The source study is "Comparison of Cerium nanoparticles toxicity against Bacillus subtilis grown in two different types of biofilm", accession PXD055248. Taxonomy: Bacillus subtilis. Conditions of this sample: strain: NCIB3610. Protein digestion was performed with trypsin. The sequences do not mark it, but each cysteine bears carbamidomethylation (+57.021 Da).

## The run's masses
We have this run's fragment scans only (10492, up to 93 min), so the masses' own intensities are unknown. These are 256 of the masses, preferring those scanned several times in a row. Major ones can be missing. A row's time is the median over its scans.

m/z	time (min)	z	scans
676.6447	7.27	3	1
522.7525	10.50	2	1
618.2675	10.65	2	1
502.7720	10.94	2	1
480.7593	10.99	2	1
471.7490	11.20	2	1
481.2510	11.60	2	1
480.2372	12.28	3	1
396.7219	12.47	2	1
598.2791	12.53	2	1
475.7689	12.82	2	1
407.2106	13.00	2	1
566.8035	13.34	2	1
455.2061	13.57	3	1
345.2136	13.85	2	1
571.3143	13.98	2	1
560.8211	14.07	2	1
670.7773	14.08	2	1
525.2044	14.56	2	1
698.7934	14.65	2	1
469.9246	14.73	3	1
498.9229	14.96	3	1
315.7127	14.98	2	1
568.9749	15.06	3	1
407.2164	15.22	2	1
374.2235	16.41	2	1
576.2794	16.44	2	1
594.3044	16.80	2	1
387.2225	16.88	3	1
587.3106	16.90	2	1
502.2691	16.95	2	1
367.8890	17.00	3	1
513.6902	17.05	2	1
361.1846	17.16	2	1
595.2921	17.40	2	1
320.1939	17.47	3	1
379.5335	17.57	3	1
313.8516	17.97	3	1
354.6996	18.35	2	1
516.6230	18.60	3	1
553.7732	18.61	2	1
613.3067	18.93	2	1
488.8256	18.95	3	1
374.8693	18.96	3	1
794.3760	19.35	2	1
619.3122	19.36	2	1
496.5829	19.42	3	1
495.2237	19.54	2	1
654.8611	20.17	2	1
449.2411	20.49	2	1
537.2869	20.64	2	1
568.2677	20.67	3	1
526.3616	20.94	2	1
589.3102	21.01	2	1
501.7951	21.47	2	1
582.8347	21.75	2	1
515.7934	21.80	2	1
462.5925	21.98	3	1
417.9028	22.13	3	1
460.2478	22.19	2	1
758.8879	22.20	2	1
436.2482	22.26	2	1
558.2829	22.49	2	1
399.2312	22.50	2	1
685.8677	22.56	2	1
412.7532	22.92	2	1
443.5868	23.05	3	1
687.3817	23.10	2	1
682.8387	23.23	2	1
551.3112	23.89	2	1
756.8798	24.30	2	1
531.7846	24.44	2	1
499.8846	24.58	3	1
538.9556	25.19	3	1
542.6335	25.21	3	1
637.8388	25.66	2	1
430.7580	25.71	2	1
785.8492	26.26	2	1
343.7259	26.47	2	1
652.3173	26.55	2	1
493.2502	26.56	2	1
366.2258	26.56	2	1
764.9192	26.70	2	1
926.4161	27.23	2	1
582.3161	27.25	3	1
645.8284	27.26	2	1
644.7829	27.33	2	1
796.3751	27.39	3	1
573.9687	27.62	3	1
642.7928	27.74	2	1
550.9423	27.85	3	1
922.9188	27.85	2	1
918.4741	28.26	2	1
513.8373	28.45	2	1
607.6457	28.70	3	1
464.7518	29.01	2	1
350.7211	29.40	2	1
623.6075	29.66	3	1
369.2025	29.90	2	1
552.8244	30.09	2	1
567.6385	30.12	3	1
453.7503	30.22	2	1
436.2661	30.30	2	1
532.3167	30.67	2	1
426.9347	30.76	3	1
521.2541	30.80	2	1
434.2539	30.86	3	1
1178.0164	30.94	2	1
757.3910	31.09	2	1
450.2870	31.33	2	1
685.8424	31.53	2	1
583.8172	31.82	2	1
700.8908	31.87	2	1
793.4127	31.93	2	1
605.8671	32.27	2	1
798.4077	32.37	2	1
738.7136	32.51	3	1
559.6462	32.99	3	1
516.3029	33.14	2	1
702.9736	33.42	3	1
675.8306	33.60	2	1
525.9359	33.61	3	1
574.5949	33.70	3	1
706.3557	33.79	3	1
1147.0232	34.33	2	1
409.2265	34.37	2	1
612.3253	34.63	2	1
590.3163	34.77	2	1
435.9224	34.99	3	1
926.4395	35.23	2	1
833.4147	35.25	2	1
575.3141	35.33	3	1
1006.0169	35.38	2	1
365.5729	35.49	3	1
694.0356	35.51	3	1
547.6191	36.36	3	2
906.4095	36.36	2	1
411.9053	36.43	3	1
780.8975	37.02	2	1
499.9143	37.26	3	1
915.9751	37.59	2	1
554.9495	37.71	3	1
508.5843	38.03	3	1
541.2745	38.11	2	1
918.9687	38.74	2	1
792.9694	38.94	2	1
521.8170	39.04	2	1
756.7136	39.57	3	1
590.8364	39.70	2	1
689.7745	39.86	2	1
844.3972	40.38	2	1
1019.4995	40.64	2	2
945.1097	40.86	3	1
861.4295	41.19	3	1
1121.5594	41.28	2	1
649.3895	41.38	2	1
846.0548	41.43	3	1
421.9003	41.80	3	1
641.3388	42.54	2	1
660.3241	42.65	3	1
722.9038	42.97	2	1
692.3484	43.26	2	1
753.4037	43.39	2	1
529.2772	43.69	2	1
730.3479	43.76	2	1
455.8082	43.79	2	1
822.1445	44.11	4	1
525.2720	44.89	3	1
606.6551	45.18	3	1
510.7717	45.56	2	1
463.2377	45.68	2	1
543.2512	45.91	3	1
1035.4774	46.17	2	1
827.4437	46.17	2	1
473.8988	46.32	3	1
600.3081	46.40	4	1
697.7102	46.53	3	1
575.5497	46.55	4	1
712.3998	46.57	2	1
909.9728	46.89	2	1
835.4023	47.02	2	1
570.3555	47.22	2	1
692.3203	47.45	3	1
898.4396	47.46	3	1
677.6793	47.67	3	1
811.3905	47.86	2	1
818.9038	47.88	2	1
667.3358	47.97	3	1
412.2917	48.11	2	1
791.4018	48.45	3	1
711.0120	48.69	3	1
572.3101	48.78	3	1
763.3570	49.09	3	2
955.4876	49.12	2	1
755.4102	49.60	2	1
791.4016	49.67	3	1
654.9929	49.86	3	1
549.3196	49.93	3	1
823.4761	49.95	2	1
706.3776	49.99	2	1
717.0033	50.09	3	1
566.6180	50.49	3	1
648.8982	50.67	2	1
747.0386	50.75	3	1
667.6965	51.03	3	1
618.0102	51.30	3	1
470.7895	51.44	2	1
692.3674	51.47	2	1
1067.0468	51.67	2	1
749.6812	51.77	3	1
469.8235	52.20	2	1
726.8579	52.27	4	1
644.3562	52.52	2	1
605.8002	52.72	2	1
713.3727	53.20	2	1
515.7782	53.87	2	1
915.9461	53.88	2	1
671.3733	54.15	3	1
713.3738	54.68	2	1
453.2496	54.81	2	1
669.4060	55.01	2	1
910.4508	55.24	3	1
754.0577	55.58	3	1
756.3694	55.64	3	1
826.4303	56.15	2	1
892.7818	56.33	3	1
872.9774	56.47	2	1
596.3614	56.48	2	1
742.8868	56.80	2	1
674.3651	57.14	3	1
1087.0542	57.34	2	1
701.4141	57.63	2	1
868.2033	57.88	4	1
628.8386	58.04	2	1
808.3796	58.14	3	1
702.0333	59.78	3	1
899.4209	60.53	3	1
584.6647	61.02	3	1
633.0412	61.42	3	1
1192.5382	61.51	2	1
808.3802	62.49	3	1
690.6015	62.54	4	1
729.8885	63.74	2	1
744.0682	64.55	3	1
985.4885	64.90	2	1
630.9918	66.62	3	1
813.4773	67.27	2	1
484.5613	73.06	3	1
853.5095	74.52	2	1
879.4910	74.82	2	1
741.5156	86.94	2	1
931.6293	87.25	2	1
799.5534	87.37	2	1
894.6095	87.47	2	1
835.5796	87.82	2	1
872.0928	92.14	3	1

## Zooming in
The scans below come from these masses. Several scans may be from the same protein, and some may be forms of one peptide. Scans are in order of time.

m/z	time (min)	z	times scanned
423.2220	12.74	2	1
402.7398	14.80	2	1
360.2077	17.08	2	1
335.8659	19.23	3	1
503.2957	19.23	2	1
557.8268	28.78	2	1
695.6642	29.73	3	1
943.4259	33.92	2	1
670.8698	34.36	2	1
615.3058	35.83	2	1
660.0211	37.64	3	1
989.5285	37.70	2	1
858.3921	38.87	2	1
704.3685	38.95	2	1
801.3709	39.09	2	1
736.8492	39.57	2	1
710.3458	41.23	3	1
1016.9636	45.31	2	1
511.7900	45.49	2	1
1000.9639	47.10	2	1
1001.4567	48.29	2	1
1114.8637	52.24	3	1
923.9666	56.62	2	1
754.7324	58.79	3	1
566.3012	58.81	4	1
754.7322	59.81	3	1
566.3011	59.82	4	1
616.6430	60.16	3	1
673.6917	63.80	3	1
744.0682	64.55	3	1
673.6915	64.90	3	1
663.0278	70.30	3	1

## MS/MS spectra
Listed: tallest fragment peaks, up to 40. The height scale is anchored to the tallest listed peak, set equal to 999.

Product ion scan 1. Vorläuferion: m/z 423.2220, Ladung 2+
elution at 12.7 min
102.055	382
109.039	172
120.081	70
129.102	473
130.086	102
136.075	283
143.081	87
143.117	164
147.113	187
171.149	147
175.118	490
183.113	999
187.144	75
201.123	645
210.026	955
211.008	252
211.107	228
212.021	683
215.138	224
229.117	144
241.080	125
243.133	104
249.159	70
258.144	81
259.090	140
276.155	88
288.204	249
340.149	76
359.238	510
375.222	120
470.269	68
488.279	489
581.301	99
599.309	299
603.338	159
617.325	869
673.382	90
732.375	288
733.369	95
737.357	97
Best candidate: EVEEALR (99%)
Fragment ions:
| m/z | ion |
|---|---|
| 102.055 | a1+ |
| 175.118 | y1+ |
| 201.123 | a2+ |
| 211.107 | b2-H2O+ |
| 229.117 | b2+ |
| 241.080 | internal-EE-H2O |
| 259.090 | internal-EE |
| 288.204 | y2+ |
| 340.149 | b3-H2O+ |
| 359.238 | y3+ |
| 470.269 | y4-H2O+ |
| 488.279 | y4+ |
| 599.309 | y5-H2O+ |
| 617.325 | y5+ |

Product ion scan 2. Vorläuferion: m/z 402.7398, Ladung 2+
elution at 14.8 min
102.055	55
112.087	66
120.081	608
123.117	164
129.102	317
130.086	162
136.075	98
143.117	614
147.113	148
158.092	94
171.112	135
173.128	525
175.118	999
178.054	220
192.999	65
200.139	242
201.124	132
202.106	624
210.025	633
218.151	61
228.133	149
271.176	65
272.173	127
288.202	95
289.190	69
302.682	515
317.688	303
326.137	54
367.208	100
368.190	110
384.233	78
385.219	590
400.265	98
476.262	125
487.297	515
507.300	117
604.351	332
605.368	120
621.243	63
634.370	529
Best candidate: GLFSKPR (98%)
Fragment ions:
| m/z | ion |
|---|---|
| 112.087 | imm R-NH3 |
| 120.081 | imm F |
| 143.117 | a2+ |
| 158.092 | y1-NH3+ |
| 171.112 | b2+ |
| 175.118 | y1+ |
| 272.173 | y2+ |
| 317.688 | y5++ |
| 400.265 | y3+ |
| 487.297 | y4+ |
| 634.370 | y5+ |

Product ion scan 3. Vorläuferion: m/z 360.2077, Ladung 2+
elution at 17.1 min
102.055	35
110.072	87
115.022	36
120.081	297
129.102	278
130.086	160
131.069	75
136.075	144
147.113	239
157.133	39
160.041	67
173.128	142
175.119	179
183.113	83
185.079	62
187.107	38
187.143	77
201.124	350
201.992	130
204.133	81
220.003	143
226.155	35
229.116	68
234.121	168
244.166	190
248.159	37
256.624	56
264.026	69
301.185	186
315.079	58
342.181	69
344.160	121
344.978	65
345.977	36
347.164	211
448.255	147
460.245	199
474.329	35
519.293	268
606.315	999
Best candidate: ISAFGPK (99%)
Fragment ions:
| m/z | ion |
|---|---|
| 120.081 | imm F |
| 129.102 | y1-H2O+ |
| 130.086 | y1-NH3+ |
| 147.113 | y1+ |
| 173.128 | a2+ |
| 183.113 | b2-H2O+ |
| 201.124 | b2+ |
| 226.155 | y2-H2O+ |
| 244.166 | y2+ |
| 301.185 | y3+ |
| 448.255 | y4+ |
| 519.293 | y5+ |

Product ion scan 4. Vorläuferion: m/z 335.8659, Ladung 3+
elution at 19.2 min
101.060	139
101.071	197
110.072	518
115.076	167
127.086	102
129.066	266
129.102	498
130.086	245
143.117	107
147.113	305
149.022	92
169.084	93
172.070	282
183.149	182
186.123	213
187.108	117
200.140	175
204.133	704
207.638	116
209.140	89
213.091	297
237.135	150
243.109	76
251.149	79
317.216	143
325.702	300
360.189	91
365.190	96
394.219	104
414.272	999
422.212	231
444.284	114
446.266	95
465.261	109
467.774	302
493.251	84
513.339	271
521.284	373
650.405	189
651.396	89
Best candidate: AGNIHVPIGK (99%)
Fragment ions:
| m/z | ion |
|---|---|
| 101.071 | a2+ |
| 110.072 | imm H |
| 129.066 | b2+ |
| 129.102 | y1-H2O+ |
| 130.086 | y1-NH3+ |
| 147.113 | y1+ |
| 172.070 | internal-GN |
| 186.123 | y2-H2O+ |
| 187.108 | y2-NH3+ |
| 204.133 | y2+ |
| 207.638 | y4++ |
| 209.140 | internal-HV-CO |
| 237.135 | internal-HV |
| 243.109 | b3+ |
| 251.149 | internal-IH |
| 317.216 | y3+ |
| 325.702 | y6++ |
| 365.190 | internal-NIH |
| 414.272 | y4+ |
| 422.212 | internal-GNIH |
| 467.774 | y9++ |
| 493.251 | b5+ |
| 513.339 | y5+ |
| 650.405 | y6+ |

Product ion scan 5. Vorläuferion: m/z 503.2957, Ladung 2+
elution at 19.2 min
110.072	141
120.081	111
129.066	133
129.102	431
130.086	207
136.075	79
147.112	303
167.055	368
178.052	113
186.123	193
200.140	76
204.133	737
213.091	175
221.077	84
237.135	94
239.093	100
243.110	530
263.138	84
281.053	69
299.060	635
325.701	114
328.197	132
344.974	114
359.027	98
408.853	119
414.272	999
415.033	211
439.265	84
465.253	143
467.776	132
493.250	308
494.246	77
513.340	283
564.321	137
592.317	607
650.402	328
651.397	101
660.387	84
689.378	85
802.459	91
The same neutral mass as scan 4, in a different charge state and at about the same time. The peaks in common include that scan's b5+, y1+, y2+, y4+, y5+, y6+, y6++ and y9++.
Best candidate: AGNIHVPIGK (99%)
Fragment ions:
| m/z | ion |
|---|---|
| 110.072 | imm H |
| 129.066 | b2+ |
| 129.102 | y1-H2O+ |
| 130.086 | y1-NH3+ |
| 147.112 | y1+ |
| 186.123 | y2-H2O+ |
| 204.133 | y2+ |
| 237.135 | internal-HV |
| 243.110 | b3+ |
| 325.701 | y6++ |
| 414.272 | y4+ |
| 439.265 | y8++ |
| 467.776 | y9++ |
| 493.250 | b5+ |
| 513.340 | y5+ |
| 564.321 | a6+ |
| 592.317 | b6+ |
| 650.402 | y6+ |
| 689.378 | b7+ |
| 802.459 | b8+ |

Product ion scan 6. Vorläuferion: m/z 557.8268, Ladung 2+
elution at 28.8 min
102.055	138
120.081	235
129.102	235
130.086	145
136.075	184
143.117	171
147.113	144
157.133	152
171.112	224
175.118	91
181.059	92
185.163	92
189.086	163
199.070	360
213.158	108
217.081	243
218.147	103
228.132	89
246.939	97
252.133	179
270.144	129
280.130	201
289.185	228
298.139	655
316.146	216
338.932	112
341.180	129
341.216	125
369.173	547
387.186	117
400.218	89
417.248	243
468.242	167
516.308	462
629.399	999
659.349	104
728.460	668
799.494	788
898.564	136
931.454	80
Best candidate: ESVAVIVQAAK (99%)
Fragment ions:
| m/z | ion |
|---|---|
| 102.055 | a1+ |
| 129.102 | y1-H2O+ |
| 130.086 | y1-NH3+ |
| 143.117 | internal-VA-CO |
| 147.113 | y1+ |
| 171.112 | internal-VA |
| 185.163 | internal-VI-CO |
| 189.086 | a2+ |
| 199.070 | b2-H2O+ |
| 213.158 | internal-VI |
| 217.081 | b2+ |
| 218.147 | y2+ |
| 228.132 | internal-VQ |
| 289.185 | y3+ |
| 298.139 | b3-H2O+ |
| 316.146 | b3+ |
| 341.216 | internal-IVQ |
| 369.173 | b4-H2O+ |
| 387.186 | b4+ |
| 400.218 | y4-NH3+ |
| 417.248 | y4+ |
| 468.242 | b5-H2O+ |
| 516.308 | y5+ |
| 629.399 | y6+ |
| 728.460 | y7+ |
| 799.494 | y8+ |
| 898.564 | y9+ |

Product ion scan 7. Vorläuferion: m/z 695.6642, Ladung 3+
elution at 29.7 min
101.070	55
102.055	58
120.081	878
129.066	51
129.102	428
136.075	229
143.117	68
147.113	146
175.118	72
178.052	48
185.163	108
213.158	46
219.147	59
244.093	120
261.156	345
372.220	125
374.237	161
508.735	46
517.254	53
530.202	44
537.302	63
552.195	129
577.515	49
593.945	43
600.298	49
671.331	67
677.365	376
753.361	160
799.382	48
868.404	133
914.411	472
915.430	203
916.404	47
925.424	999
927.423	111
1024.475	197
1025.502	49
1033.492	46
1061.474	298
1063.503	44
Best candidate: AKEAEAAGADFVGDTDYINK (99%)
Fragment ions:
| m/z | ion |
|---|---|
| 101.070 | internal-AG-CO |
| 102.055 | imm E |
| 120.081 | imm F |
| 129.066 | internal-AG |
| 129.102 | y1-H2O+ |
| 136.075 | imm Y |
| 147.113 | y1+ |
| 244.093 | internal-GAD |
| 261.156 | y2+ |
| 374.237 | y3+ |
| 537.302 | y4+ |
| 600.298 | b6+ |
| 671.331 | b7+ |
| 799.382 | b9+ |
| 868.404 | y7+ |
| 914.411 | b10+ |
| 925.424 | y8+ |
| 1024.475 | y9+ |
| 1033.492 | a11+ |
| 1061.474 | b11+ |

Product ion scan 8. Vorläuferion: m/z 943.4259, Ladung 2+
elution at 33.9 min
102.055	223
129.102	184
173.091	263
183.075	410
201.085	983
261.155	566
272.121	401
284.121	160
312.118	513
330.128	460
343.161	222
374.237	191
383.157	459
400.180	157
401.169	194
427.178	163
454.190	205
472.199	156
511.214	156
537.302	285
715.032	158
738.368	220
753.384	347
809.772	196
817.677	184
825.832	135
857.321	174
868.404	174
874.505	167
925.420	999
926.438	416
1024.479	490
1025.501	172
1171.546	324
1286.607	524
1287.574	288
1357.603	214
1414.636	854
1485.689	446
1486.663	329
Compared with scan 7, this peptide measures about 199.13 Da lighter. Recurring here: scan 7's y2+, y3+, y4+, y7+, y8+ and y9+. Moved by the same mass: that scan's b6+ to 401.169 (b4+ here), b7+ to 472.199 (b5+ here).
Best candidate: EAEAAGADFVGDTDYINK (99%)
Fragment ions:
| m/z | ion |
|---|---|
| 102.055 | a1+ |
| 129.102 | y1-H2O+ |
| 173.091 | a2+ |
| 183.075 | b2-H2O+ |
| 201.085 | b2+ |
| 261.155 | y2+ |
| 272.121 | internal-AEA |
| 312.118 | b3-H2O+ |
| 330.128 | b3+ |
| 343.161 | internal-AEAA |
| 374.237 | y3+ |
| 383.157 | b4-H2O+ |
| 401.169 | b4+ |
| 454.190 | b5-H2O+ |
| 472.199 | b5+ |
| 511.214 | b6-H2O+ |
| 537.302 | y4+ |
| 753.384 | y6+ |
| 868.404 | y7+ |
| 925.420 | y8+ |
| 1024.479 | y9+ |
| 1171.546 | y10+ |
| 1286.607 | y11+ |
| 1357.603 | y12+ |
| 1414.636 | y13+ |
| 1485.689 | y14+ |

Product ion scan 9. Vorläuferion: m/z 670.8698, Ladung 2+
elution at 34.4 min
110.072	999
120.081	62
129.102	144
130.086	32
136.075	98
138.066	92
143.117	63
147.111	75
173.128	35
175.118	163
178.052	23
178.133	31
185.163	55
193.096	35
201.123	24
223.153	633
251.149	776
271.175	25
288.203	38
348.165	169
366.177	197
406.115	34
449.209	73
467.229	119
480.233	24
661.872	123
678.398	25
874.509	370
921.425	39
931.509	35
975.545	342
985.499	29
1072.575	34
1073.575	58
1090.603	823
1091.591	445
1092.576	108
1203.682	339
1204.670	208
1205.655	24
Best candidate: HLDTPVQYVIR (99%)
Fragment ions:
| m/z | ion |
|---|---|
| 110.072 | imm H |
| 136.075 | imm Y |
| 175.118 | y1+ |
| 223.153 | a2+ |
| 251.149 | b2+ |
| 271.175 | y2-NH3+ |
| 288.203 | y2+ |
| 348.165 | b3-H2O+ |
| 366.177 | b3+ |
| 449.209 | b4-H2O+ |
| 467.229 | b4+ |
| 661.872 | p-H2O++ |
| 678.398 | y5+ |
| 874.509 | y7+ |
| 975.545 | y8+ |
| 1072.575 | y9-H2O+ |
| 1073.575 | y9-NH3+ |
| 1090.603 | y9+ |
| 1203.682 | y10+ |

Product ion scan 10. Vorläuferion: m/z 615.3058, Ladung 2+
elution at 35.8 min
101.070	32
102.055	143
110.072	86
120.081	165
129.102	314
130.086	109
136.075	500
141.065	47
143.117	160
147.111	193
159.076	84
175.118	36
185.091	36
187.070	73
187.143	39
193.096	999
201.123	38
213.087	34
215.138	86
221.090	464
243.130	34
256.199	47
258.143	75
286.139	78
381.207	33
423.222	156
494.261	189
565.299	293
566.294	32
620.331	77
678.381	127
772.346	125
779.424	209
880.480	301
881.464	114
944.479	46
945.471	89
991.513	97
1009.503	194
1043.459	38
Best candidate: GYETTLAAFEK (99%)
Fragment ions:
| m/z | ion |
|---|---|
| 102.055 | imm E |
| 120.081 | imm F |
| 129.102 | y1-H2O+ |
| 130.086 | y1-NH3+ |
| 136.075 | imm Y |
| 147.111 | y1+ |
| 187.143 | internal-TL-CO |
| 193.096 | a2+ |
| 215.138 | internal-TL |
| 221.090 | b2+ |
| 258.143 | y2-H2O+ |
| 381.207 | y7-H2O++ |
| 423.222 | y3+ |
| 494.261 | y4+ |
| 565.299 | y5+ |
| 678.381 | y6+ |
| 779.424 | y7+ |
| 880.480 | y8+ |
| 991.513 | y9-H2O+ |
| 1009.503 | y9+ |

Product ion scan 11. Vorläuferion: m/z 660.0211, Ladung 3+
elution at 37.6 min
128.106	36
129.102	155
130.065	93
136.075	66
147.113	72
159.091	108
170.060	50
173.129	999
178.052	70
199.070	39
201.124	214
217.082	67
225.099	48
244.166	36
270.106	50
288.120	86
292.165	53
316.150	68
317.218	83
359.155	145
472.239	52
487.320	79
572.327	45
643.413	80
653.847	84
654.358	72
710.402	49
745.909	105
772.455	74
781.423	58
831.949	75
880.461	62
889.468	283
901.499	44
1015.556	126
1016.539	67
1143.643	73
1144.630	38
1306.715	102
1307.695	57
Best candidate: SIDTAAIYKNEEGVGIGIK (99%)
Fragment ions:
| m/z | ion |
|---|---|
| 129.102 | y1-H2O+ |
| 136.075 | imm Y |
| 147.113 | y1+ |
| 173.129 | a2+ |
| 199.070 | internal-DT-H2O |
| 201.124 | b2+ |
| 217.082 | internal-DT |
| 244.166 | y5++ |
| 270.106 | internal-DTA-H2O |
| 288.120 | internal-DTA |
| 292.165 | internal-YK |
| 316.150 | b3+ |
| 317.218 | y3+ |
| 359.155 | internal-DTAA |
| 487.320 | y5+ |
| 572.327 | y11++ |
| 643.413 | y7+ |
| 653.847 | y12++ |
| 654.358 | p-NH3+++ |
| 710.402 | y13++ |
| 745.909 | y14++ |
| 772.455 | y8+ |
| 781.423 | y15++ |
| 831.949 | y16++ |
| 880.461 | y17-H2O++ |
| 889.468 | y17++ |
| 901.499 | y9+ |
| 1015.556 | y10+ |
| 1143.643 | y11+ |
| 1306.715 | y12+ |

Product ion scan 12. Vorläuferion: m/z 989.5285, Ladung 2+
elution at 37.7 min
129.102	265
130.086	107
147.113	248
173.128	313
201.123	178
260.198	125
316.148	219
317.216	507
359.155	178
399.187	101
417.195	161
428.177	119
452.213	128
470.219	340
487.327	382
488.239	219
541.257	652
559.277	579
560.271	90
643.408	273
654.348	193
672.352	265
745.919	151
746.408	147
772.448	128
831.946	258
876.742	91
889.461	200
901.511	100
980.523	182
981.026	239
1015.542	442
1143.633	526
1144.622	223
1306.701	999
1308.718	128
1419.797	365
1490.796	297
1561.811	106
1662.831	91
The same neutral mass as scan 11, at another charge and at about the same time. Recurring here: scan 11's y8+, y9+, y10+, y11+, y12+, y14++, y16++ and y17++.
Best candidate: SIDTAAIYKNEEGVGIGIK (99%)
Fragment ions:
| m/z | ion |
|---|---|
| 129.102 | y1-H2O+ |
| 130.086 | y1-NH3+ |
| 147.113 | y1+ |
| 173.128 | a2+ |
| 201.123 | b2+ |
| 260.198 | y2+ |
| 316.148 | b3+ |
| 317.216 | y3+ |
| 359.155 | internal-DTAA |
| 399.187 | b4-H2O+ |
| 417.195 | b4+ |
| 470.219 | b5-H2O+ |
| 487.327 | y5+ |
| 488.239 | b5+ |
| 541.257 | b6-H2O+ |
| 559.277 | b6+ |
| 643.408 | y7+ |
| 654.348 | b7-H2O+ |
| 672.352 | b7+ |
| 745.919 | y14++ |
| 772.448 | y8+ |
| 831.946 | y16++ |
| 889.461 | y17++ |
| 901.511 | y9+ |
| 980.523 | p-H2O++ |
| 981.026 | p-NH3++ |
| 1015.542 | y10+ |
| 1143.633 | y11+ |
| 1306.701 | y12+ |
| 1419.797 | y13+ |
| 1490.796 | y14+ |

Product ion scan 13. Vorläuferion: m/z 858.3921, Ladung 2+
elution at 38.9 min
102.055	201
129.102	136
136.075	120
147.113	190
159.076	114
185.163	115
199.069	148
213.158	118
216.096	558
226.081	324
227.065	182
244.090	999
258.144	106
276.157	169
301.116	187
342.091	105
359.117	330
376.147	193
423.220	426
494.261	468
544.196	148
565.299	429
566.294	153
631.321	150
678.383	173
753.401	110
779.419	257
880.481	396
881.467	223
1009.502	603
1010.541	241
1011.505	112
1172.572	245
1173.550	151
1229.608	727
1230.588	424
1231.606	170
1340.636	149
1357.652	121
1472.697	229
Relative to scan 10, this peptide measures about 486.17 Da heavier. Shared peaks include that scan's y1+, y3+, y4+, y5+, y6+, y7+, y8+ and y9+.
Best candidate: NEDQGYETTLAAFEK (99%)
Fragment ions:
| m/z | ion |
|---|---|
| 102.055 | imm E |
| 129.102 | y1-H2O+ |
| 136.075 | imm Y |
| 147.113 | y1+ |
| 216.096 | a2+ |
| 226.081 | b2-H2O+ |
| 227.065 | b2-NH3+ |
| 244.090 | b2+ |
| 258.144 | y2-H2O+ |
| 276.157 | y2+ |
| 301.116 | internal-DQG |
| 342.091 | b3-NH3+ |
| 359.117 | b3+ |
| 423.220 | y3+ |
| 494.261 | y4+ |
| 544.196 | b5+ |
| 565.299 | y5+ |
| 678.383 | y6+ |
| 779.419 | y7+ |
| 880.481 | y8+ |
| 1009.502 | y9+ |
| 1172.572 | y10+ |
| 1229.608 | y11+ |
| 1340.636 | y12-NH3+ |
| 1357.652 | y12+ |
| 1472.697 | y13+ |

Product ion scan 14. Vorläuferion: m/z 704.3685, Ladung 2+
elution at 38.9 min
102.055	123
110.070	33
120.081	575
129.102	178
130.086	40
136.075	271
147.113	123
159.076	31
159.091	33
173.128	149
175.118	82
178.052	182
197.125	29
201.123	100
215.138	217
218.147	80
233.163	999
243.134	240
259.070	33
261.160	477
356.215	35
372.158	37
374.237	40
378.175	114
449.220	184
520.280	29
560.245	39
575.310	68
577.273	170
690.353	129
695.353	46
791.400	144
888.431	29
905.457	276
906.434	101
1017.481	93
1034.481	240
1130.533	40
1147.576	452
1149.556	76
Best candidate: FILENTLQACAK (99%)
Fragment ions:
| m/z | ion |
|---|---|
| 102.055 | imm E |
| 120.081 | imm F |
| 129.102 | y1-H2O+ |
| 130.086 | y1-NH3+ |
| 147.113 | y1+ |
| 197.125 | internal-TL-H2O |
| 201.123 | y2-NH3+ |
| 215.138 | internal-TL |
| 218.147 | y2+ |
| 233.163 | a2+ |
| 243.134 | internal-LE |
| 261.160 | b2+ |
| 356.215 | internal-ILE |
| 374.237 | b3+ |
| 378.175 | y3+ |
| 449.220 | y4+ |
| 560.245 | y5-NH3+ |
| 577.273 | y5+ |
| 690.353 | y6+ |
| 695.353 | p-H2O++ |
| 791.400 | y7+ |
| 888.431 | y8-NH3+ |
| 905.457 | y8+ |
| 1017.481 | y9-NH3+ |
| 1034.481 | y9+ |
| 1130.533 | y10-NH3+ |
| 1147.576 | y10+ |

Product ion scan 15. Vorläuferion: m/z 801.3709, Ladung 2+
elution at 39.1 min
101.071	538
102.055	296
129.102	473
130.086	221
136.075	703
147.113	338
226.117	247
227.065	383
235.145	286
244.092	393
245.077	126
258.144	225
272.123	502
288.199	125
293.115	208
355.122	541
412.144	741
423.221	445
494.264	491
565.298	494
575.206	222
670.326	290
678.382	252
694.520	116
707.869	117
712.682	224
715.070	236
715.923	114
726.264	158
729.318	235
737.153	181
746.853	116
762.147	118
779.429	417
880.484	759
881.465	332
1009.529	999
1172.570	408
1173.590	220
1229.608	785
Relative to scan 13, the neutral mass is about 114.04 Da lighter. Shared peaks include scan 13's y3+, y4+, y5+, y6+, y7+, y8+, y10+ and y11+. Moved by the same mass: scan 13's b3+ to 245.077 (b2+ here).
Best candidate: EDQGYETTLAAFEK (99%)
Fragment ions:
| m/z | ion |
|---|---|
| 101.071 | imm Q |
| 102.055 | a1+ |
| 129.102 | y1-H2O+ |
| 130.086 | y1-NH3+ |
| 136.075 | imm Y |
| 147.113 | y1+ |
| 227.065 | b2-H2O+ |
| 244.092 | internal-DQ |
| 245.077 | b2+ |
| 258.144 | y2-H2O+ |
| 293.115 | internal-YE |
| 355.122 | b3-H2O+ |
| 412.144 | b4-H2O+ |
| 423.221 | y3+ |
| 494.264 | y4+ |
| 565.298 | y5+ |
| 575.206 | b5-H2O+ |
| 670.326 | y12-H2O++ |
| 678.382 | y6+ |
| 779.429 | y7+ |
| 880.484 | y8+ |
| 1009.529 | y9+ |
| 1172.570 | y10+ |
| 1229.608 | y11+ |

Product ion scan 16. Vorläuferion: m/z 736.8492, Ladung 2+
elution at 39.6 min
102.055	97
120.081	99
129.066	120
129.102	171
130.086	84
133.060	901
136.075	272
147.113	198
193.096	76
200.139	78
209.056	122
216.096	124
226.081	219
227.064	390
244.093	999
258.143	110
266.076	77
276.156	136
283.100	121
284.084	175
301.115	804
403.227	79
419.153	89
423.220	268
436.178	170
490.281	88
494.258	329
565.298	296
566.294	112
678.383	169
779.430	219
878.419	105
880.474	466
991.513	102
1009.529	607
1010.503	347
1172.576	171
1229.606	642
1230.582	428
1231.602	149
Relative to scan 15, the neutral mass is about 129.04 Da lighter. The peaks in common include scan 15's y4+, y5+, y6+, y7+, y8+, y9+, y10+ and y11+.
Best candidate: DQGYETTLAAFEK (99%)
Fragment ions:
| m/z | ion |
|---|---|
| 102.055 | imm E |
| 120.081 | imm F |
| 129.102 | y1-H2O+ |
| 130.086 | y1-NH3+ |
| 136.075 | imm Y |
| 147.113 | y1+ |
| 216.096 | a2+ |
| 226.081 | b2-H2O+ |
| 227.064 | b2-NH3+ |
| 244.093 | b2+ |
| 258.143 | y2-H2O+ |
| 276.156 | y2+ |
| 283.100 | b3-H2O+ |
| 284.084 | b3-NH3+ |
| 301.115 | b3+ |
| 423.220 | y3+ |
| 494.258 | y4+ |
| 565.298 | y5+ |
| 678.383 | y6+ |
| 779.430 | y7+ |
| 880.474 | y8+ |
| 991.513 | y9-H2O+ |
| 1009.529 | y9+ |
| 1172.576 | y10+ |
| 1229.606 | y11+ |

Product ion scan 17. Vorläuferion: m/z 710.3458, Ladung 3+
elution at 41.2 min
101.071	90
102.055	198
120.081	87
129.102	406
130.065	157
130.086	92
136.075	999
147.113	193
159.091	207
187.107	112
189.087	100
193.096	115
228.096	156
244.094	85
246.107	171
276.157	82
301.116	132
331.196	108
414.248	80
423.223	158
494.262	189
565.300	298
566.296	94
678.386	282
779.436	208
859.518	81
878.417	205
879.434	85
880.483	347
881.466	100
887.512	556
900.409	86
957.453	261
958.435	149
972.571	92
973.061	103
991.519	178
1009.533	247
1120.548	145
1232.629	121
Compared with scan 13, the neutral mass is about 413.25 Da heavier. The peaks in common include that scan's y1+, y2+, y3+, y4+, y5+, y6+, y7+ and y8+. Moved by the same mass: scan 13's b5+ to 957.453 (b8+ here).
Best candidate: KVWNEDQGYETTLAAFEK (99%)
Fragment ions:
| m/z | ion |
|---|---|
| 101.071 | imm Q |
| 102.055 | imm E |
| 120.081 | imm F |
| 129.102 | y1-H2O+ |
| 130.086 | y1-NH3+ |
| 136.075 | imm Y |
| 147.113 | y1+ |
| 159.091 | imm W |
| 244.094 | internal-NE |
| 276.157 | y2+ |
| 301.116 | internal-DQG |
| 414.248 | b3+ |
| 423.223 | y3+ |
| 494.262 | y4+ |
| 565.300 | y5+ |
| 678.386 | y6+ |
| 779.436 | y7+ |
| 880.483 | y8+ |
| 900.409 | b7+ |
| 957.453 | b8+ |
| 991.519 | y9-H2O+ |
| 1009.533 | y9+ |

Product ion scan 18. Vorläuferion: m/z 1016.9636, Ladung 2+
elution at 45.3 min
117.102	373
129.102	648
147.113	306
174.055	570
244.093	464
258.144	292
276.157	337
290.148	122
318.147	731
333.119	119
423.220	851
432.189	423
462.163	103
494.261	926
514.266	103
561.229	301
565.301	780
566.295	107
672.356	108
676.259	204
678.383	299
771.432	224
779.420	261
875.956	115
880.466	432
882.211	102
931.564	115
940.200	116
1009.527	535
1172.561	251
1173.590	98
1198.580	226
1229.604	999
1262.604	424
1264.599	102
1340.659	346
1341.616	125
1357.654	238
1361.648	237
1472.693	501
Relative to scan 17, the neutral mass is about 96.10 Da lighter. Recurring here: that scan's y2+, y3+, y4+, y5+, y6+, y7+, y8+ and y9+. Shifted by that mass: that scan's b3+ to 318.147 (b2+ here).
Best candidate: VW[Dioxidation]NEDQGYETTLAAFEK (90%)
Fragment ions:
| m/z | ion |
|---|---|
| 129.102 | y1-H2O+ |
| 147.113 | y1+ |
| 244.093 | internal-NE |
| 258.144 | y2-H2O+ |
| 276.157 | y2+ |
| 290.148 | a2+ |
| 318.147 | b2+ |
| 333.119 | internal-W[Dioxidation]N |
| 423.220 | y3+ |
| 432.189 | b3+ |
| 462.163 | internal-W[Dioxidation]NE |
| 494.261 | y4+ |
| 561.229 | b4+ |
| 565.301 | y5+ |
| 676.259 | b5+ |
| 678.383 | y6+ |
| 779.420 | y7+ |
| 880.466 | y8+ |
| 1009.527 | y9+ |
| 1172.561 | y10+ |
| 1229.604 | y11+ |
| 1340.659 | y12-NH3+ |
| 1357.654 | y12+ |
| 1472.693 | y13+ |

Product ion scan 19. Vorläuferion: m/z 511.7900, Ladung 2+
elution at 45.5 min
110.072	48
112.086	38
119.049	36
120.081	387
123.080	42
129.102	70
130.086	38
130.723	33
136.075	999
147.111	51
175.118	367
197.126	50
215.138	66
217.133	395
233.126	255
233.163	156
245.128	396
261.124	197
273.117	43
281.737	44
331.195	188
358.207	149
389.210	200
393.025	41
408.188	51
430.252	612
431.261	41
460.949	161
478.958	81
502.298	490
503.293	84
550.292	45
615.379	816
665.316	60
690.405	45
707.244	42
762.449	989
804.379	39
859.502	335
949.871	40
Best candidate: YPFLLVDR (90%)
Fragment ions:
| m/z | ion |
|---|---|
| 112.086 | imm R-NH3 |
| 120.081 | imm F |
| 136.075 | imm Y |
| 175.118 | y1+ |
| 217.133 | internal-PF-CO |
| 233.126 | a2+ |
| 245.128 | internal-PF |
| 261.124 | b2+ |
| 273.117 | y2-NH3+ |
| 389.210 | y3+ |
| 408.188 | b3+ |
| 430.252 | y7++ |
| 502.298 | y4+ |
| 615.379 | y5+ |
| 762.449 | y6+ |
| 859.502 | y7+ |

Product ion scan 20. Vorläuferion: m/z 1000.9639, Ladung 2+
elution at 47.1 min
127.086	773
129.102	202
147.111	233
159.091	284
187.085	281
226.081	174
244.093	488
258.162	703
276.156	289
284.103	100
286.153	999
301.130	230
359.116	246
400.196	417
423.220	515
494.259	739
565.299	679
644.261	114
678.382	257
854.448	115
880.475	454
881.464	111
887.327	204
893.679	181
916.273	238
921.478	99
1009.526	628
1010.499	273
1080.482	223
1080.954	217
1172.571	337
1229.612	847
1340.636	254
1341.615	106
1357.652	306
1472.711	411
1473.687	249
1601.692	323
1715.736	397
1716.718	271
Against scan 18, this peptide measures about 32.00 Da lighter. Recurring here: scan 18's y5+, y6+, y8+, y9+, y10+, y11+, y12+ and y13+. Moved by the same mass: scan 18's b2+ to 286.153, b3+ to 400.196, b5+ to 644.261.
Best candidate: VWNEDQGYETTLAAFEK (99%)
Fragment ions:
| m/z | ion |
|---|---|
| 129.102 | y1-H2O+ |
| 147.111 | y1+ |
| 159.091 | imm W |
| 226.081 | internal-NE-H2O |
| 244.093 | internal-NE |
| 258.162 | a2+ |
| 276.156 | y2+ |
| 286.153 | b2+ |
| 301.130 | internal-WN |
| 359.116 | internal-NED |
| 400.196 | b3+ |
| 423.220 | y3+ |
| 494.259 | y4+ |
| 565.299 | y5+ |
| 644.261 | b5+ |
| 678.382 | y6+ |
| 880.475 | y8+ |
| 1009.526 | y9+ |
| 1172.571 | y10+ |
| 1229.612 | y11+ |
| 1340.636 | y12-NH3+ |
| 1357.652 | y12+ |
| 1472.711 | y13+ |

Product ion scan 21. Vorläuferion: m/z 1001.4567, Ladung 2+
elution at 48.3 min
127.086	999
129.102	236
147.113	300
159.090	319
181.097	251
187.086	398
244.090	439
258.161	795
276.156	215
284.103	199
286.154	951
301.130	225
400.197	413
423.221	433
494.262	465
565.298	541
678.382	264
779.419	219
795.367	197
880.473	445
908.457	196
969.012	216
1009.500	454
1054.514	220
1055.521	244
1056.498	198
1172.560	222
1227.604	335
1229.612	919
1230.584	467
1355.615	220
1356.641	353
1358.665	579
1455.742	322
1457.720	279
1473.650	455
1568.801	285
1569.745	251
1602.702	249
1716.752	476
Relative to scan 20, the neutral mass is about 0.99 Da heavier. Shared peaks include that scan's y2+, y3+, y4+, y5+, y6+, y8+, y10+ and y11+. Moved by the same mass: scan 20's y12+ to 1358.665.
Best candidate: VWNEDQ[Deamidated]GYETTLAAFEK (90%)
Fragment ions:
| m/z | ion |
|---|---|
| 129.102 | y1-H2O+ |
| 147.113 | y1+ |
| 159.090 | imm W |
| 244.090 | internal-NE |
| 258.161 | a2+ |
| 276.156 | y2+ |
| 286.154 | b2+ |
| 301.130 | internal-WN |
| 400.197 | b3+ |
| 423.221 | y3+ |
| 494.262 | y4+ |
| 565.298 | y5+ |
| 678.382 | y6+ |
| 779.419 | y7+ |
| 880.473 | y8+ |
| 1009.500 | y9+ |
| 1172.560 | y10+ |
| 1229.612 | y11+ |
| 1358.665 | y12+ |
| 1473.650 | y13+ |
| 1602.702 | y14+ |
| 1716.752 | y15+ |

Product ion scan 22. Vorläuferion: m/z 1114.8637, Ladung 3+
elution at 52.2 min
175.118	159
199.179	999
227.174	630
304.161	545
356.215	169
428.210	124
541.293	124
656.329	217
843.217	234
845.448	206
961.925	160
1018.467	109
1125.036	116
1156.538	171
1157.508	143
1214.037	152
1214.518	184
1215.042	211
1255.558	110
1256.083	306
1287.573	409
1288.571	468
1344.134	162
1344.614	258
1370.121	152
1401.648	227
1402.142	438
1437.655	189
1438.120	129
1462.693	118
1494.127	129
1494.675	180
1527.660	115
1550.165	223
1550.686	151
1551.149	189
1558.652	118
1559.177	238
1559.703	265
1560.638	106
Best candidate: IIENADIFDFELSQEDM[Oxidation]DKIDALNKDER (90%)
Fragment ions:
| m/z | ion |
|---|---|
| 175.118 | y1+ |
| 199.179 | a2+ |
| 227.174 | b2+ |
| 304.161 | y2+ |
| 356.215 | b3+ |
| 428.210 | internal-IENA |
| 541.293 | b5+ |
| 656.329 | b6+ |
| 845.448 | y7+ |
| 961.925 | y16++ |
| 1018.467 | y17++ |
| 1156.538 | y19++ |
| 1214.037 | y20++ |
| 1287.573 | y21++ |
| 1344.134 | y22++ |
| 1401.648 | y23++ |
| 1402.142 | y23++ iso1 |
| 1462.693 | b25++ |
| 1550.165 | y26-NH3++ |

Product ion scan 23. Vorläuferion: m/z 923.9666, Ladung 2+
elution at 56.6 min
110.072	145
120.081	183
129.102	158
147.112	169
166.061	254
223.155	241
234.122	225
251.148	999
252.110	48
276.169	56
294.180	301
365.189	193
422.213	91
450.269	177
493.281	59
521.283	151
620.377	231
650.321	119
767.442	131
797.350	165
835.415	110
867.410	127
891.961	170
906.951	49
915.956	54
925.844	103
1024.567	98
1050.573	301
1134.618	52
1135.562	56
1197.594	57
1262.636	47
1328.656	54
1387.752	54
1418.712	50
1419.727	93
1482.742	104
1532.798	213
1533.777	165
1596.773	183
Best candidate: LHNGVEM[Oxidation]PWFGLGVFK (99%)
Fragment ions:
| m/z | ion |
|---|---|
| 110.072 | imm H |
| 120.081 | imm F |
| 129.102 | y1-H2O+ |
| 147.112 | y1+ |
| 223.155 | a2+ |
| 251.148 | b2+ |
| 252.110 | internal-HN |
| 276.169 | y2-H2O+ |
| 294.180 | y2+ |
| 365.189 | b3+ |
| 422.213 | b4+ |
| 450.269 | y4+ |
| 521.283 | b5+ |
| 620.377 | y6+ |
| 650.321 | b6+ |
| 767.442 | y7+ |
| 797.350 | b7+ |
| 891.961 | p-CH4SO++ |
| 1050.573 | y9+ |
| 1197.594 | y10+ |
| 1482.742 | y13+ |
| 1596.773 | y14+ |

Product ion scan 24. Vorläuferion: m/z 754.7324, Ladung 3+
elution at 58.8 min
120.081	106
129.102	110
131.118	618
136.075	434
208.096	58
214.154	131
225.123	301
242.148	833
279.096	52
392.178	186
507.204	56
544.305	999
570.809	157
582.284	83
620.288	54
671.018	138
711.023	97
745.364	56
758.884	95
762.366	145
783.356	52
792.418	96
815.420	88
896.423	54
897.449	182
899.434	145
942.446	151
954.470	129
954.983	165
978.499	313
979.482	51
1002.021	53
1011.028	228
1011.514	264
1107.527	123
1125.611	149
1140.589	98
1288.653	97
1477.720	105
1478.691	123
Best candidate: LQLDYLDLYLIHW[Dioxidation]PGKDK (90%)
Fragment ions:
| m/z | ion |
|---|---|
| 129.102 | y1-H2O+ |
| 136.075 | imm Y |
| 214.154 | a2+ |
| 225.123 | b2-NH3+ |
| 242.148 | b2+ |
| 279.096 | internal-DY |
| 392.178 | internal-LDY |
| 507.204 | internal-DYLD |
| 544.305 | y5+ |
| 745.364 | y6-NH3+ |
| 758.884 | y12++ |
| 762.366 | y6+ |
| 815.420 | y13++ |
| 899.434 | y7+ |
| 954.470 | y15++ |
| 1002.021 | y16-H2O++ |
| 1011.028 | y16++ |
| 1125.611 | y9+ |
| 1288.653 | y10+ |

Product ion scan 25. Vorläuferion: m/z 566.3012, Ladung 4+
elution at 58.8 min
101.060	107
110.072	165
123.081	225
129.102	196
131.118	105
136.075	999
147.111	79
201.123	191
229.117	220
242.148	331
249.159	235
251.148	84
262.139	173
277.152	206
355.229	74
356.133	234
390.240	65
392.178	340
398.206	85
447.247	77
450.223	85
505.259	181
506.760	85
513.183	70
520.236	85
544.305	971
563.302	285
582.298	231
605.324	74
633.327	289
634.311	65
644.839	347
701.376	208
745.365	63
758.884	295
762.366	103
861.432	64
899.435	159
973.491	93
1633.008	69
Same neutral mass as scan 24, at another charge and at about the same time. Recurring here: scan 24's b2+, y5+, y6+, y7+ and y12++.
Best candidate: LQLDYLDLYLIHW[Dioxidation]PGKDK (90%)
Fragment ions:
| m/z | ion |
|---|---|
| 110.072 | imm H |
| 129.102 | y1-H2O+ |
| 136.075 | imm Y |
| 147.111 | y1+ |
| 201.123 | internal-LD-CO |
| 229.117 | internal-LD |
| 242.148 | b2+ |
| 249.159 | internal-YL-CO |
| 251.148 | internal-IH |
| 262.139 | y2+ |
| 277.152 | internal-YL |
| 355.229 | b3+ |
| 356.133 | internal-HW[Dioxidation] |
| 390.240 | y3+ |
| 392.178 | internal-LDY |
| 447.247 | y4+ |
| 450.223 | y7++ |
| 505.259 | internal-LDYL |
| 506.760 | y8++ |
| 520.236 | internal-QLDY |
| 544.305 | y5+ |
| 563.302 | y9++ |
| 582.298 | internal-LIHW[Dioxidation] |
| 605.324 | a5+ |
| 633.327 | b5+ |
| 644.839 | y10++ |
| 701.376 | y11++ |
| 745.365 | y6-NH3+ |
| 758.884 | y12++ |
| 762.366 | y6+ |
| 861.432 | b7+ |
| 899.435 | y7+ |

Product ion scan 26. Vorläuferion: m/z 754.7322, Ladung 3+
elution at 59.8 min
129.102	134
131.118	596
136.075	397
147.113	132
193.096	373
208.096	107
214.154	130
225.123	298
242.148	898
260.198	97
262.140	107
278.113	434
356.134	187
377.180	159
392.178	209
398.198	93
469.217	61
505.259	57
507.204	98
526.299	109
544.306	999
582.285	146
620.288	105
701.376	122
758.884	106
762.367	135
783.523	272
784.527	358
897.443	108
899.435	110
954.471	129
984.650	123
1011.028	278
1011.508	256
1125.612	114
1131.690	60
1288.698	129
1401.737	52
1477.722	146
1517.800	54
Same precursor as scan 24. Recurring here: that scan's b2+, y5+, y6+, y7+, y9+, y12++, y15++ and y16++.
Best candidate: LQLDYLDLYLIHW[Dioxidation]PGKDK (90%)
Fragment ions:
| m/z | ion |
|---|---|
| 129.102 | y1-H2O+ |
| 136.075 | imm Y |
| 147.113 | y1+ |
| 214.154 | a2+ |
| 225.123 | b2-NH3+ |
| 242.148 | b2+ |
| 262.140 | y2+ |
| 356.134 | internal-HW[Dioxidation] |
| 392.178 | internal-LDY |
| 398.198 | internal-PGKD |
| 469.217 | internal-IHW[Dioxidation] |
| 505.259 | internal-LDYL |
| 507.204 | internal-DYLD |
| 526.299 | y5-H2O+ |
| 544.306 | y5+ |
| 701.376 | y11++ |
| 758.884 | y12++ |
| 762.367 | y6+ |
| 899.435 | y7+ |
| 954.471 | y15++ |
| 1011.028 | y16++ |
| 1125.612 | y9+ |
| 1401.737 | y11+ |

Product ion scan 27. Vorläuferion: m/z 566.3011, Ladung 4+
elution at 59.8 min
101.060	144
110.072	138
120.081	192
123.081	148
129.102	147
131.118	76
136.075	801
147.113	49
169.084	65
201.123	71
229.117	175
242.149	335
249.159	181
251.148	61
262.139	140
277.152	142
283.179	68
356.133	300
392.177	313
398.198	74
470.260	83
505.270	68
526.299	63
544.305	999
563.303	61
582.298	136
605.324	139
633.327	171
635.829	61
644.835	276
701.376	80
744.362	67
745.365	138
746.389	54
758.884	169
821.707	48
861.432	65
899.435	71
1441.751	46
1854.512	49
The same neutral mass as scan 24, at another charge. The peaks in common include scan 24's b2+, y5+, y7+ and y12++.
Best candidate: LQLDYLDLYLIHW[Dioxidation]PGKDK (90%)
Fragment ions:
| m/z | ion |
|---|---|
| 110.072 | imm H |
| 129.102 | y1-H2O+ |
| 136.075 | imm Y |
| 147.113 | y1+ |
| 201.123 | internal-LD-CO |
| 229.117 | internal-LD |
| 242.149 | b2+ |
| 249.159 | internal-YL-CO |
| 251.148 | internal-IH |
| 262.139 | y2+ |
| 277.152 | internal-YL |
| 356.133 | internal-HW[Dioxidation] |
| 470.260 | b4+ |
| 526.299 | y5-H2O+ |
| 544.305 | y5+ |
| 563.303 | y9++ |
| 582.298 | internal-LIHW[Dioxidation] |
| 605.324 | a5+ |
| 633.327 | b5+ |
| 635.829 | y10-H2O++ |
| 644.835 | y10++ |
| 701.376 | y11++ |
| 744.362 | y6-H2O+ |
| 758.884 | y12++ |
| 861.432 | b7+ |
| 899.435 | y7+ |

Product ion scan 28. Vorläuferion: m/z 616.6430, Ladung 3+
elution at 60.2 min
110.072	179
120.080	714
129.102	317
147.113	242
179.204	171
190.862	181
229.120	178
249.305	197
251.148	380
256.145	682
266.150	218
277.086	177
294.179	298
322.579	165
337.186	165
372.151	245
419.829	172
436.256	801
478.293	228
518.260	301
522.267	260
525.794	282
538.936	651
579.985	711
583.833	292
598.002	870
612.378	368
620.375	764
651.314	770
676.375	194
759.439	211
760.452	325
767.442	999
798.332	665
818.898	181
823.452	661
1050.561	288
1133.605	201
Relative to scan 23, this peptide measures about 0.99 Da heavier. Recurring here: scan 23's b2+, y1+, y2+, y6+, y7+ and y9+. Shifted by that mass: that scan's b5+ to 522.267, b6+ to 651.314, b7+ to 798.332.
Best candidate: LHN[Deamidated]GVEM[Oxidation]PWFGLGVFK (95%)
Fragment ions:
| m/z | ion |
|---|---|
| 110.072 | imm H |
| 120.080 | imm F |
| 129.102 | y1-H2O+ |
| 147.113 | y1+ |
| 251.148 | b2+ |
| 294.179 | y2+ |
| 522.267 | b5+ |
| 525.794 | y9++ |
| 620.375 | y6+ |
| 651.314 | b6+ |
| 767.442 | y7+ |
| 798.332 | b7+ |
| 1050.561 | y9+ |
| 1133.605 | y10-CH4SO+ |

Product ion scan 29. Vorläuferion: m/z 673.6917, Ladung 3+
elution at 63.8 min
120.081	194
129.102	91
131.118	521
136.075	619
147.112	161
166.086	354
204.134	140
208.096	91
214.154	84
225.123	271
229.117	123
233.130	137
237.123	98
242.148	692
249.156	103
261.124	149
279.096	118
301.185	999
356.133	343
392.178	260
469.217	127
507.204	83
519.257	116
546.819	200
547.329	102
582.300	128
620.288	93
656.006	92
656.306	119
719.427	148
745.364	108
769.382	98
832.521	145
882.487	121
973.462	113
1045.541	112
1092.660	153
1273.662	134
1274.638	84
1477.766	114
Against scan 26, the neutral mass is about 243.12 Da lighter. Shared peaks include that scan's b2+ and y1+. Shifted by that mass: that scan's y5+ to 301.185 (y3+ here), y6+ to 519.257 (y4+ here), y7+ to 656.306 (y5+ here), y9+ to 882.487 (y7+ here).
Best candidate: LQLDYLDLYLIHW[Dioxidation]PGK (90%)
Fragment ions:
| m/z | ion |
|---|---|
| 129.102 | y1-H2O+ |
| 136.075 | imm Y |
| 147.112 | y1+ |
| 204.134 | y2+ |
| 214.154 | a2+ |
| 225.123 | b2-NH3+ |
| 229.117 | internal-LD |
| 242.148 | b2+ |
| 279.096 | internal-DY |
| 301.185 | y3+ |
| 356.133 | internal-HW[Dioxidation] |
| 392.178 | internal-LDY |
| 469.217 | internal-IHW[Dioxidation] |
| 507.204 | internal-DYLD |
| 519.257 | y4+ |
| 582.300 | internal-LIHW[Dioxidation] |
| 656.306 | y5+ |
| 769.382 | y6+ |
| 882.487 | y7+ |
| 1045.541 | y8+ |
| 1273.662 | y10+ |

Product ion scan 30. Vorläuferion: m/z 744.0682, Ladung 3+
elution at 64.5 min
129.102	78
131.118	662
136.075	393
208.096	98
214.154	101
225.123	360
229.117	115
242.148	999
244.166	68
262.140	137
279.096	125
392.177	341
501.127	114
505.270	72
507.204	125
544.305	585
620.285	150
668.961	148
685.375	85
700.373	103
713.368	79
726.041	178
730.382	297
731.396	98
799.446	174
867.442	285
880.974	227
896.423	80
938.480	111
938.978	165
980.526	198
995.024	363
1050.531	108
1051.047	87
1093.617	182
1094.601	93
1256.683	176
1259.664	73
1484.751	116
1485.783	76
Against scan 26, this peptide measures about 31.99 Da lighter. The peaks in common include scan 26's b2+, y2+ and y5+. Shifted by that mass, divided by the ion's charge: scan 26's y6+ to 730.382, y7+ to 867.442, y9+ to 1093.617, y11++ to 685.375, y15++ to 938.480.
Best candidate: LQLDYLDLYLIHWPGKDK (99%)
Fragment ions:
| m/z | ion |
|---|---|
| 129.102 | y1-H2O+ |
| 136.075 | imm Y |
| 214.154 | a2+ |
| 225.123 | b2-NH3+ |
| 229.117 | internal-LD |
| 242.148 | b2+ |
| 262.140 | y2+ |
| 279.096 | internal-DY |
| 392.177 | internal-LDY |
| 507.204 | internal-DYLD |
| 544.305 | y5+ |
| 685.375 | y11++ |
| 713.368 | y6-NH3+ |
| 730.382 | y6+ |
| 799.446 | y13++ |
| 867.442 | y7+ |
| 880.974 | y14++ |
| 938.480 | y15++ |
| 938.978 | y15++ iso1 |
| 980.526 | y8+ |
| 995.024 | y16++ |
| 1050.531 | y17-NH3++ |
| 1093.617 | y9+ |
| 1256.683 | y10+ |

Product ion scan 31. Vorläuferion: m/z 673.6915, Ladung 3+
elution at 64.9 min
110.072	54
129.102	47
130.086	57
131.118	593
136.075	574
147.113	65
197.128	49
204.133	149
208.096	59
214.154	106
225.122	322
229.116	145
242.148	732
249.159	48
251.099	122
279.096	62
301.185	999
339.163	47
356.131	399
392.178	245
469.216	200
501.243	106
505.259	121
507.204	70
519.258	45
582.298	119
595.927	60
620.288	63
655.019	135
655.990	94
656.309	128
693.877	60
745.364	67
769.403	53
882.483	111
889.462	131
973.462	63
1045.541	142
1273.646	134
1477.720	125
Same precursor as scan 29. Shared peaks include scan 29's y1+, y2+, y3+, y4+, y5+, y7+, y8+ and y10+.
Best candidate: LQLDYLDLYLIHW[Dioxidation]PGK (90%)
Fragment ions:
| m/z | ion |
|---|---|
| 110.072 | imm H |
| 129.102 | y1-H2O+ |
| 130.086 | y1-NH3+ |
| 136.075 | imm Y |
| 147.113 | y1+ |
| 204.133 | y2+ |
| 214.154 | a2+ |
| 225.122 | b2-NH3+ |
| 229.116 | internal-LD |
| 242.148 | b2+ |
| 279.096 | internal-DY |
| 301.185 | y3+ |
| 356.131 | internal-HW[Dioxidation] |
| 392.178 | internal-LDY |
| 469.216 | internal-IHW[Dioxidation] |
| 501.243 | y4-H2O+ |
| 507.204 | internal-DYLD |
| 519.258 | y4+ |
| 582.298 | internal-LIHW[Dioxidation] |
| 656.309 | y5+ |
| 693.877 | y11++ |
| 769.403 | y6+ |
| 882.483 | y7+ |
| 889.462 | y14++ |
| 1045.541 | y8+ |
| 1273.646 | y10+ |

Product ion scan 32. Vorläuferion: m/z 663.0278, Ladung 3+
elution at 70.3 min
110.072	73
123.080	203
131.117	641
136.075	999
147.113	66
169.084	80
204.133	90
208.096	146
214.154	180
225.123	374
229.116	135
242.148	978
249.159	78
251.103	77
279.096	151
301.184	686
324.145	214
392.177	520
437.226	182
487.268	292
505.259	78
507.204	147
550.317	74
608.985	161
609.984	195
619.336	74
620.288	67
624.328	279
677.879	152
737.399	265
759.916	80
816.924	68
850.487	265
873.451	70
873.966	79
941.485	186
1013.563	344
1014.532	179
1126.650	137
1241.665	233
Relative to scan 31, this peptide measures about 31.99 Da lighter. The peaks in common include that scan's b2+, y1+, y2+ and y3+. Shifted by that mass: that scan's y4+ to 487.268, y5+ to 624.328, y6+ to 737.399, y7+ to 850.487, y8+ to 1013.563.
Best candidate: LQLDYLDLYLIHWPGK (99%)
Fragment ions:
| m/z | ion |
|---|---|
| 110.072 | imm H |
| 136.075 | imm Y |
| 147.113 | y1+ |
| 204.133 | y2+ |
| 214.154 | a2+ |
| 225.123 | b2-NH3+ |
| 229.116 | internal-LD |
| 242.148 | b2+ |
| 251.103 | internal-DY-CO |
| 279.096 | internal-DY |
| 301.184 | y3+ |
| 324.145 | internal-HW |
| 437.226 | internal-IHW |
| 487.268 | y4+ |
| 507.204 | internal-DYLD |
| 550.317 | internal-LIHW |
| 624.328 | y5+ |
| 677.879 | y11++ |
| 737.399 | y6+ |
| 816.924 | y13++ |
| 850.487 | y7+ |
| 873.451 | y14++ |
| 1013.563 | y8+ |
| 1126.650 | y9+ |
| 1241.665 | y10+ |

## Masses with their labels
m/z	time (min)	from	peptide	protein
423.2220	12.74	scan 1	EVEEALR	mbl
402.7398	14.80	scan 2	GLFSKPR	mbl
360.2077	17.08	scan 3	ISAFGPK	yclQ
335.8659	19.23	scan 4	AGNIHVPIGK	rplA
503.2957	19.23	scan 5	AGNIHVPIGK	rplA
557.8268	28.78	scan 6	ESVAVIVQAAK	mbl
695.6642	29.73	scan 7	AKEAEAAGADFVGDTDYINK	rplA
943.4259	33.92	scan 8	EAEAAGADFVGDTDYINK	rplA
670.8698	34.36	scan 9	HLDTPVQYVIR	rsbRB
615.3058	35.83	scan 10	GYETTLAAFEK	yvgN
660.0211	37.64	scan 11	SIDTAAIYKNEEGVGIGIK	yvgN
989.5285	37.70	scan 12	SIDTAAIYKNEEGVGIGIK	yvgN
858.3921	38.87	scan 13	NEDQGYETTLAAFEK	yvgN
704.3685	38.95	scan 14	FILENTLQACAK	rsbRB
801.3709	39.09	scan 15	EDQGYETTLAAFEK	yvgN
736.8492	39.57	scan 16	DQGYETTLAAFEK	yvgN
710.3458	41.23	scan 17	KVWNEDQGYETTLAAFEK	yvgN
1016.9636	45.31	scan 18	VW[Dioxidation]NEDQGYETTLAAFEK	yvgN
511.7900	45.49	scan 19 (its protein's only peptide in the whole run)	YPFLLVDR	fabZ (rests on one peptide)
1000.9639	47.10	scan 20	VWNEDQGYETTLAAFEK	yvgN
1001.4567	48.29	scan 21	VWNEDQ[Deamidated]GYETTLAAFEK	yvgN
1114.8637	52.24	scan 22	IIENADIFDFELSQEDM[Oxidation]DKIDALNKDER	yvgN
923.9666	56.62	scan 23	LHNGVEM[Oxidation]PWFGLGVFK	yvgN
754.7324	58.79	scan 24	LQLDYLDLYLIHW[Dioxidation]PGKDK	yvgN
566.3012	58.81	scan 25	LQLDYLDLYLIHW[Dioxidation]PGKDK	yvgN
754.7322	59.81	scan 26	LQLDYLDLYLIHW[Dioxidation]PGKDK	yvgN
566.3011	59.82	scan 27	LQLDYLDLYLIHW[Dioxidation]PGKDK	yvgN
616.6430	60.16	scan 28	LHN[Deamidated]GVEM[Oxidation]PWFGLGVFK	yvgN
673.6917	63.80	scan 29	LQLDYLDLYLIHW[Dioxidation]PGK	yvgN
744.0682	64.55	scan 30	LQLDYLDLYLIHWPGKDK	yvgN
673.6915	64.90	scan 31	LQLDYLDLYLIHW[Dioxidation]PGK	yvgN
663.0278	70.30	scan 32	LQLDYLDLYLIHWPGK	yvgN

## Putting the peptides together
- Scans 1, 2 and 6: 3 peptides of Cell shape-determining protein Mbl (mbl, P39751). These scans cover residues 91-97 and 243-260 of its 333 residues.
- Scans 4, 5, 7 and 8: 3 peptides of Large ribosomal subunit protein uL1 (rplA, Q06797). These scans cover residues 84-103 and 168-177 of its 232 residues.
- Scans 9 and 14: 2 peptides of RsbT co-antagonist protein RsbRB (rsbRB, O34860). These scans cover residues 85-95 and 191-202 of its 277 residues.
- Scans 10, 11, 12, 13, 15, 16, 17, 18, 20, 21, 22, 23, 24, 25, 26, 27, 28, 29, 30, 31 and 32: 11 peptides of Glyoxal reductase (yvgN, O32210). These scans cover residues 11-26, 47-65, 79-96, 101-118 and 239-266 of its 276 residues.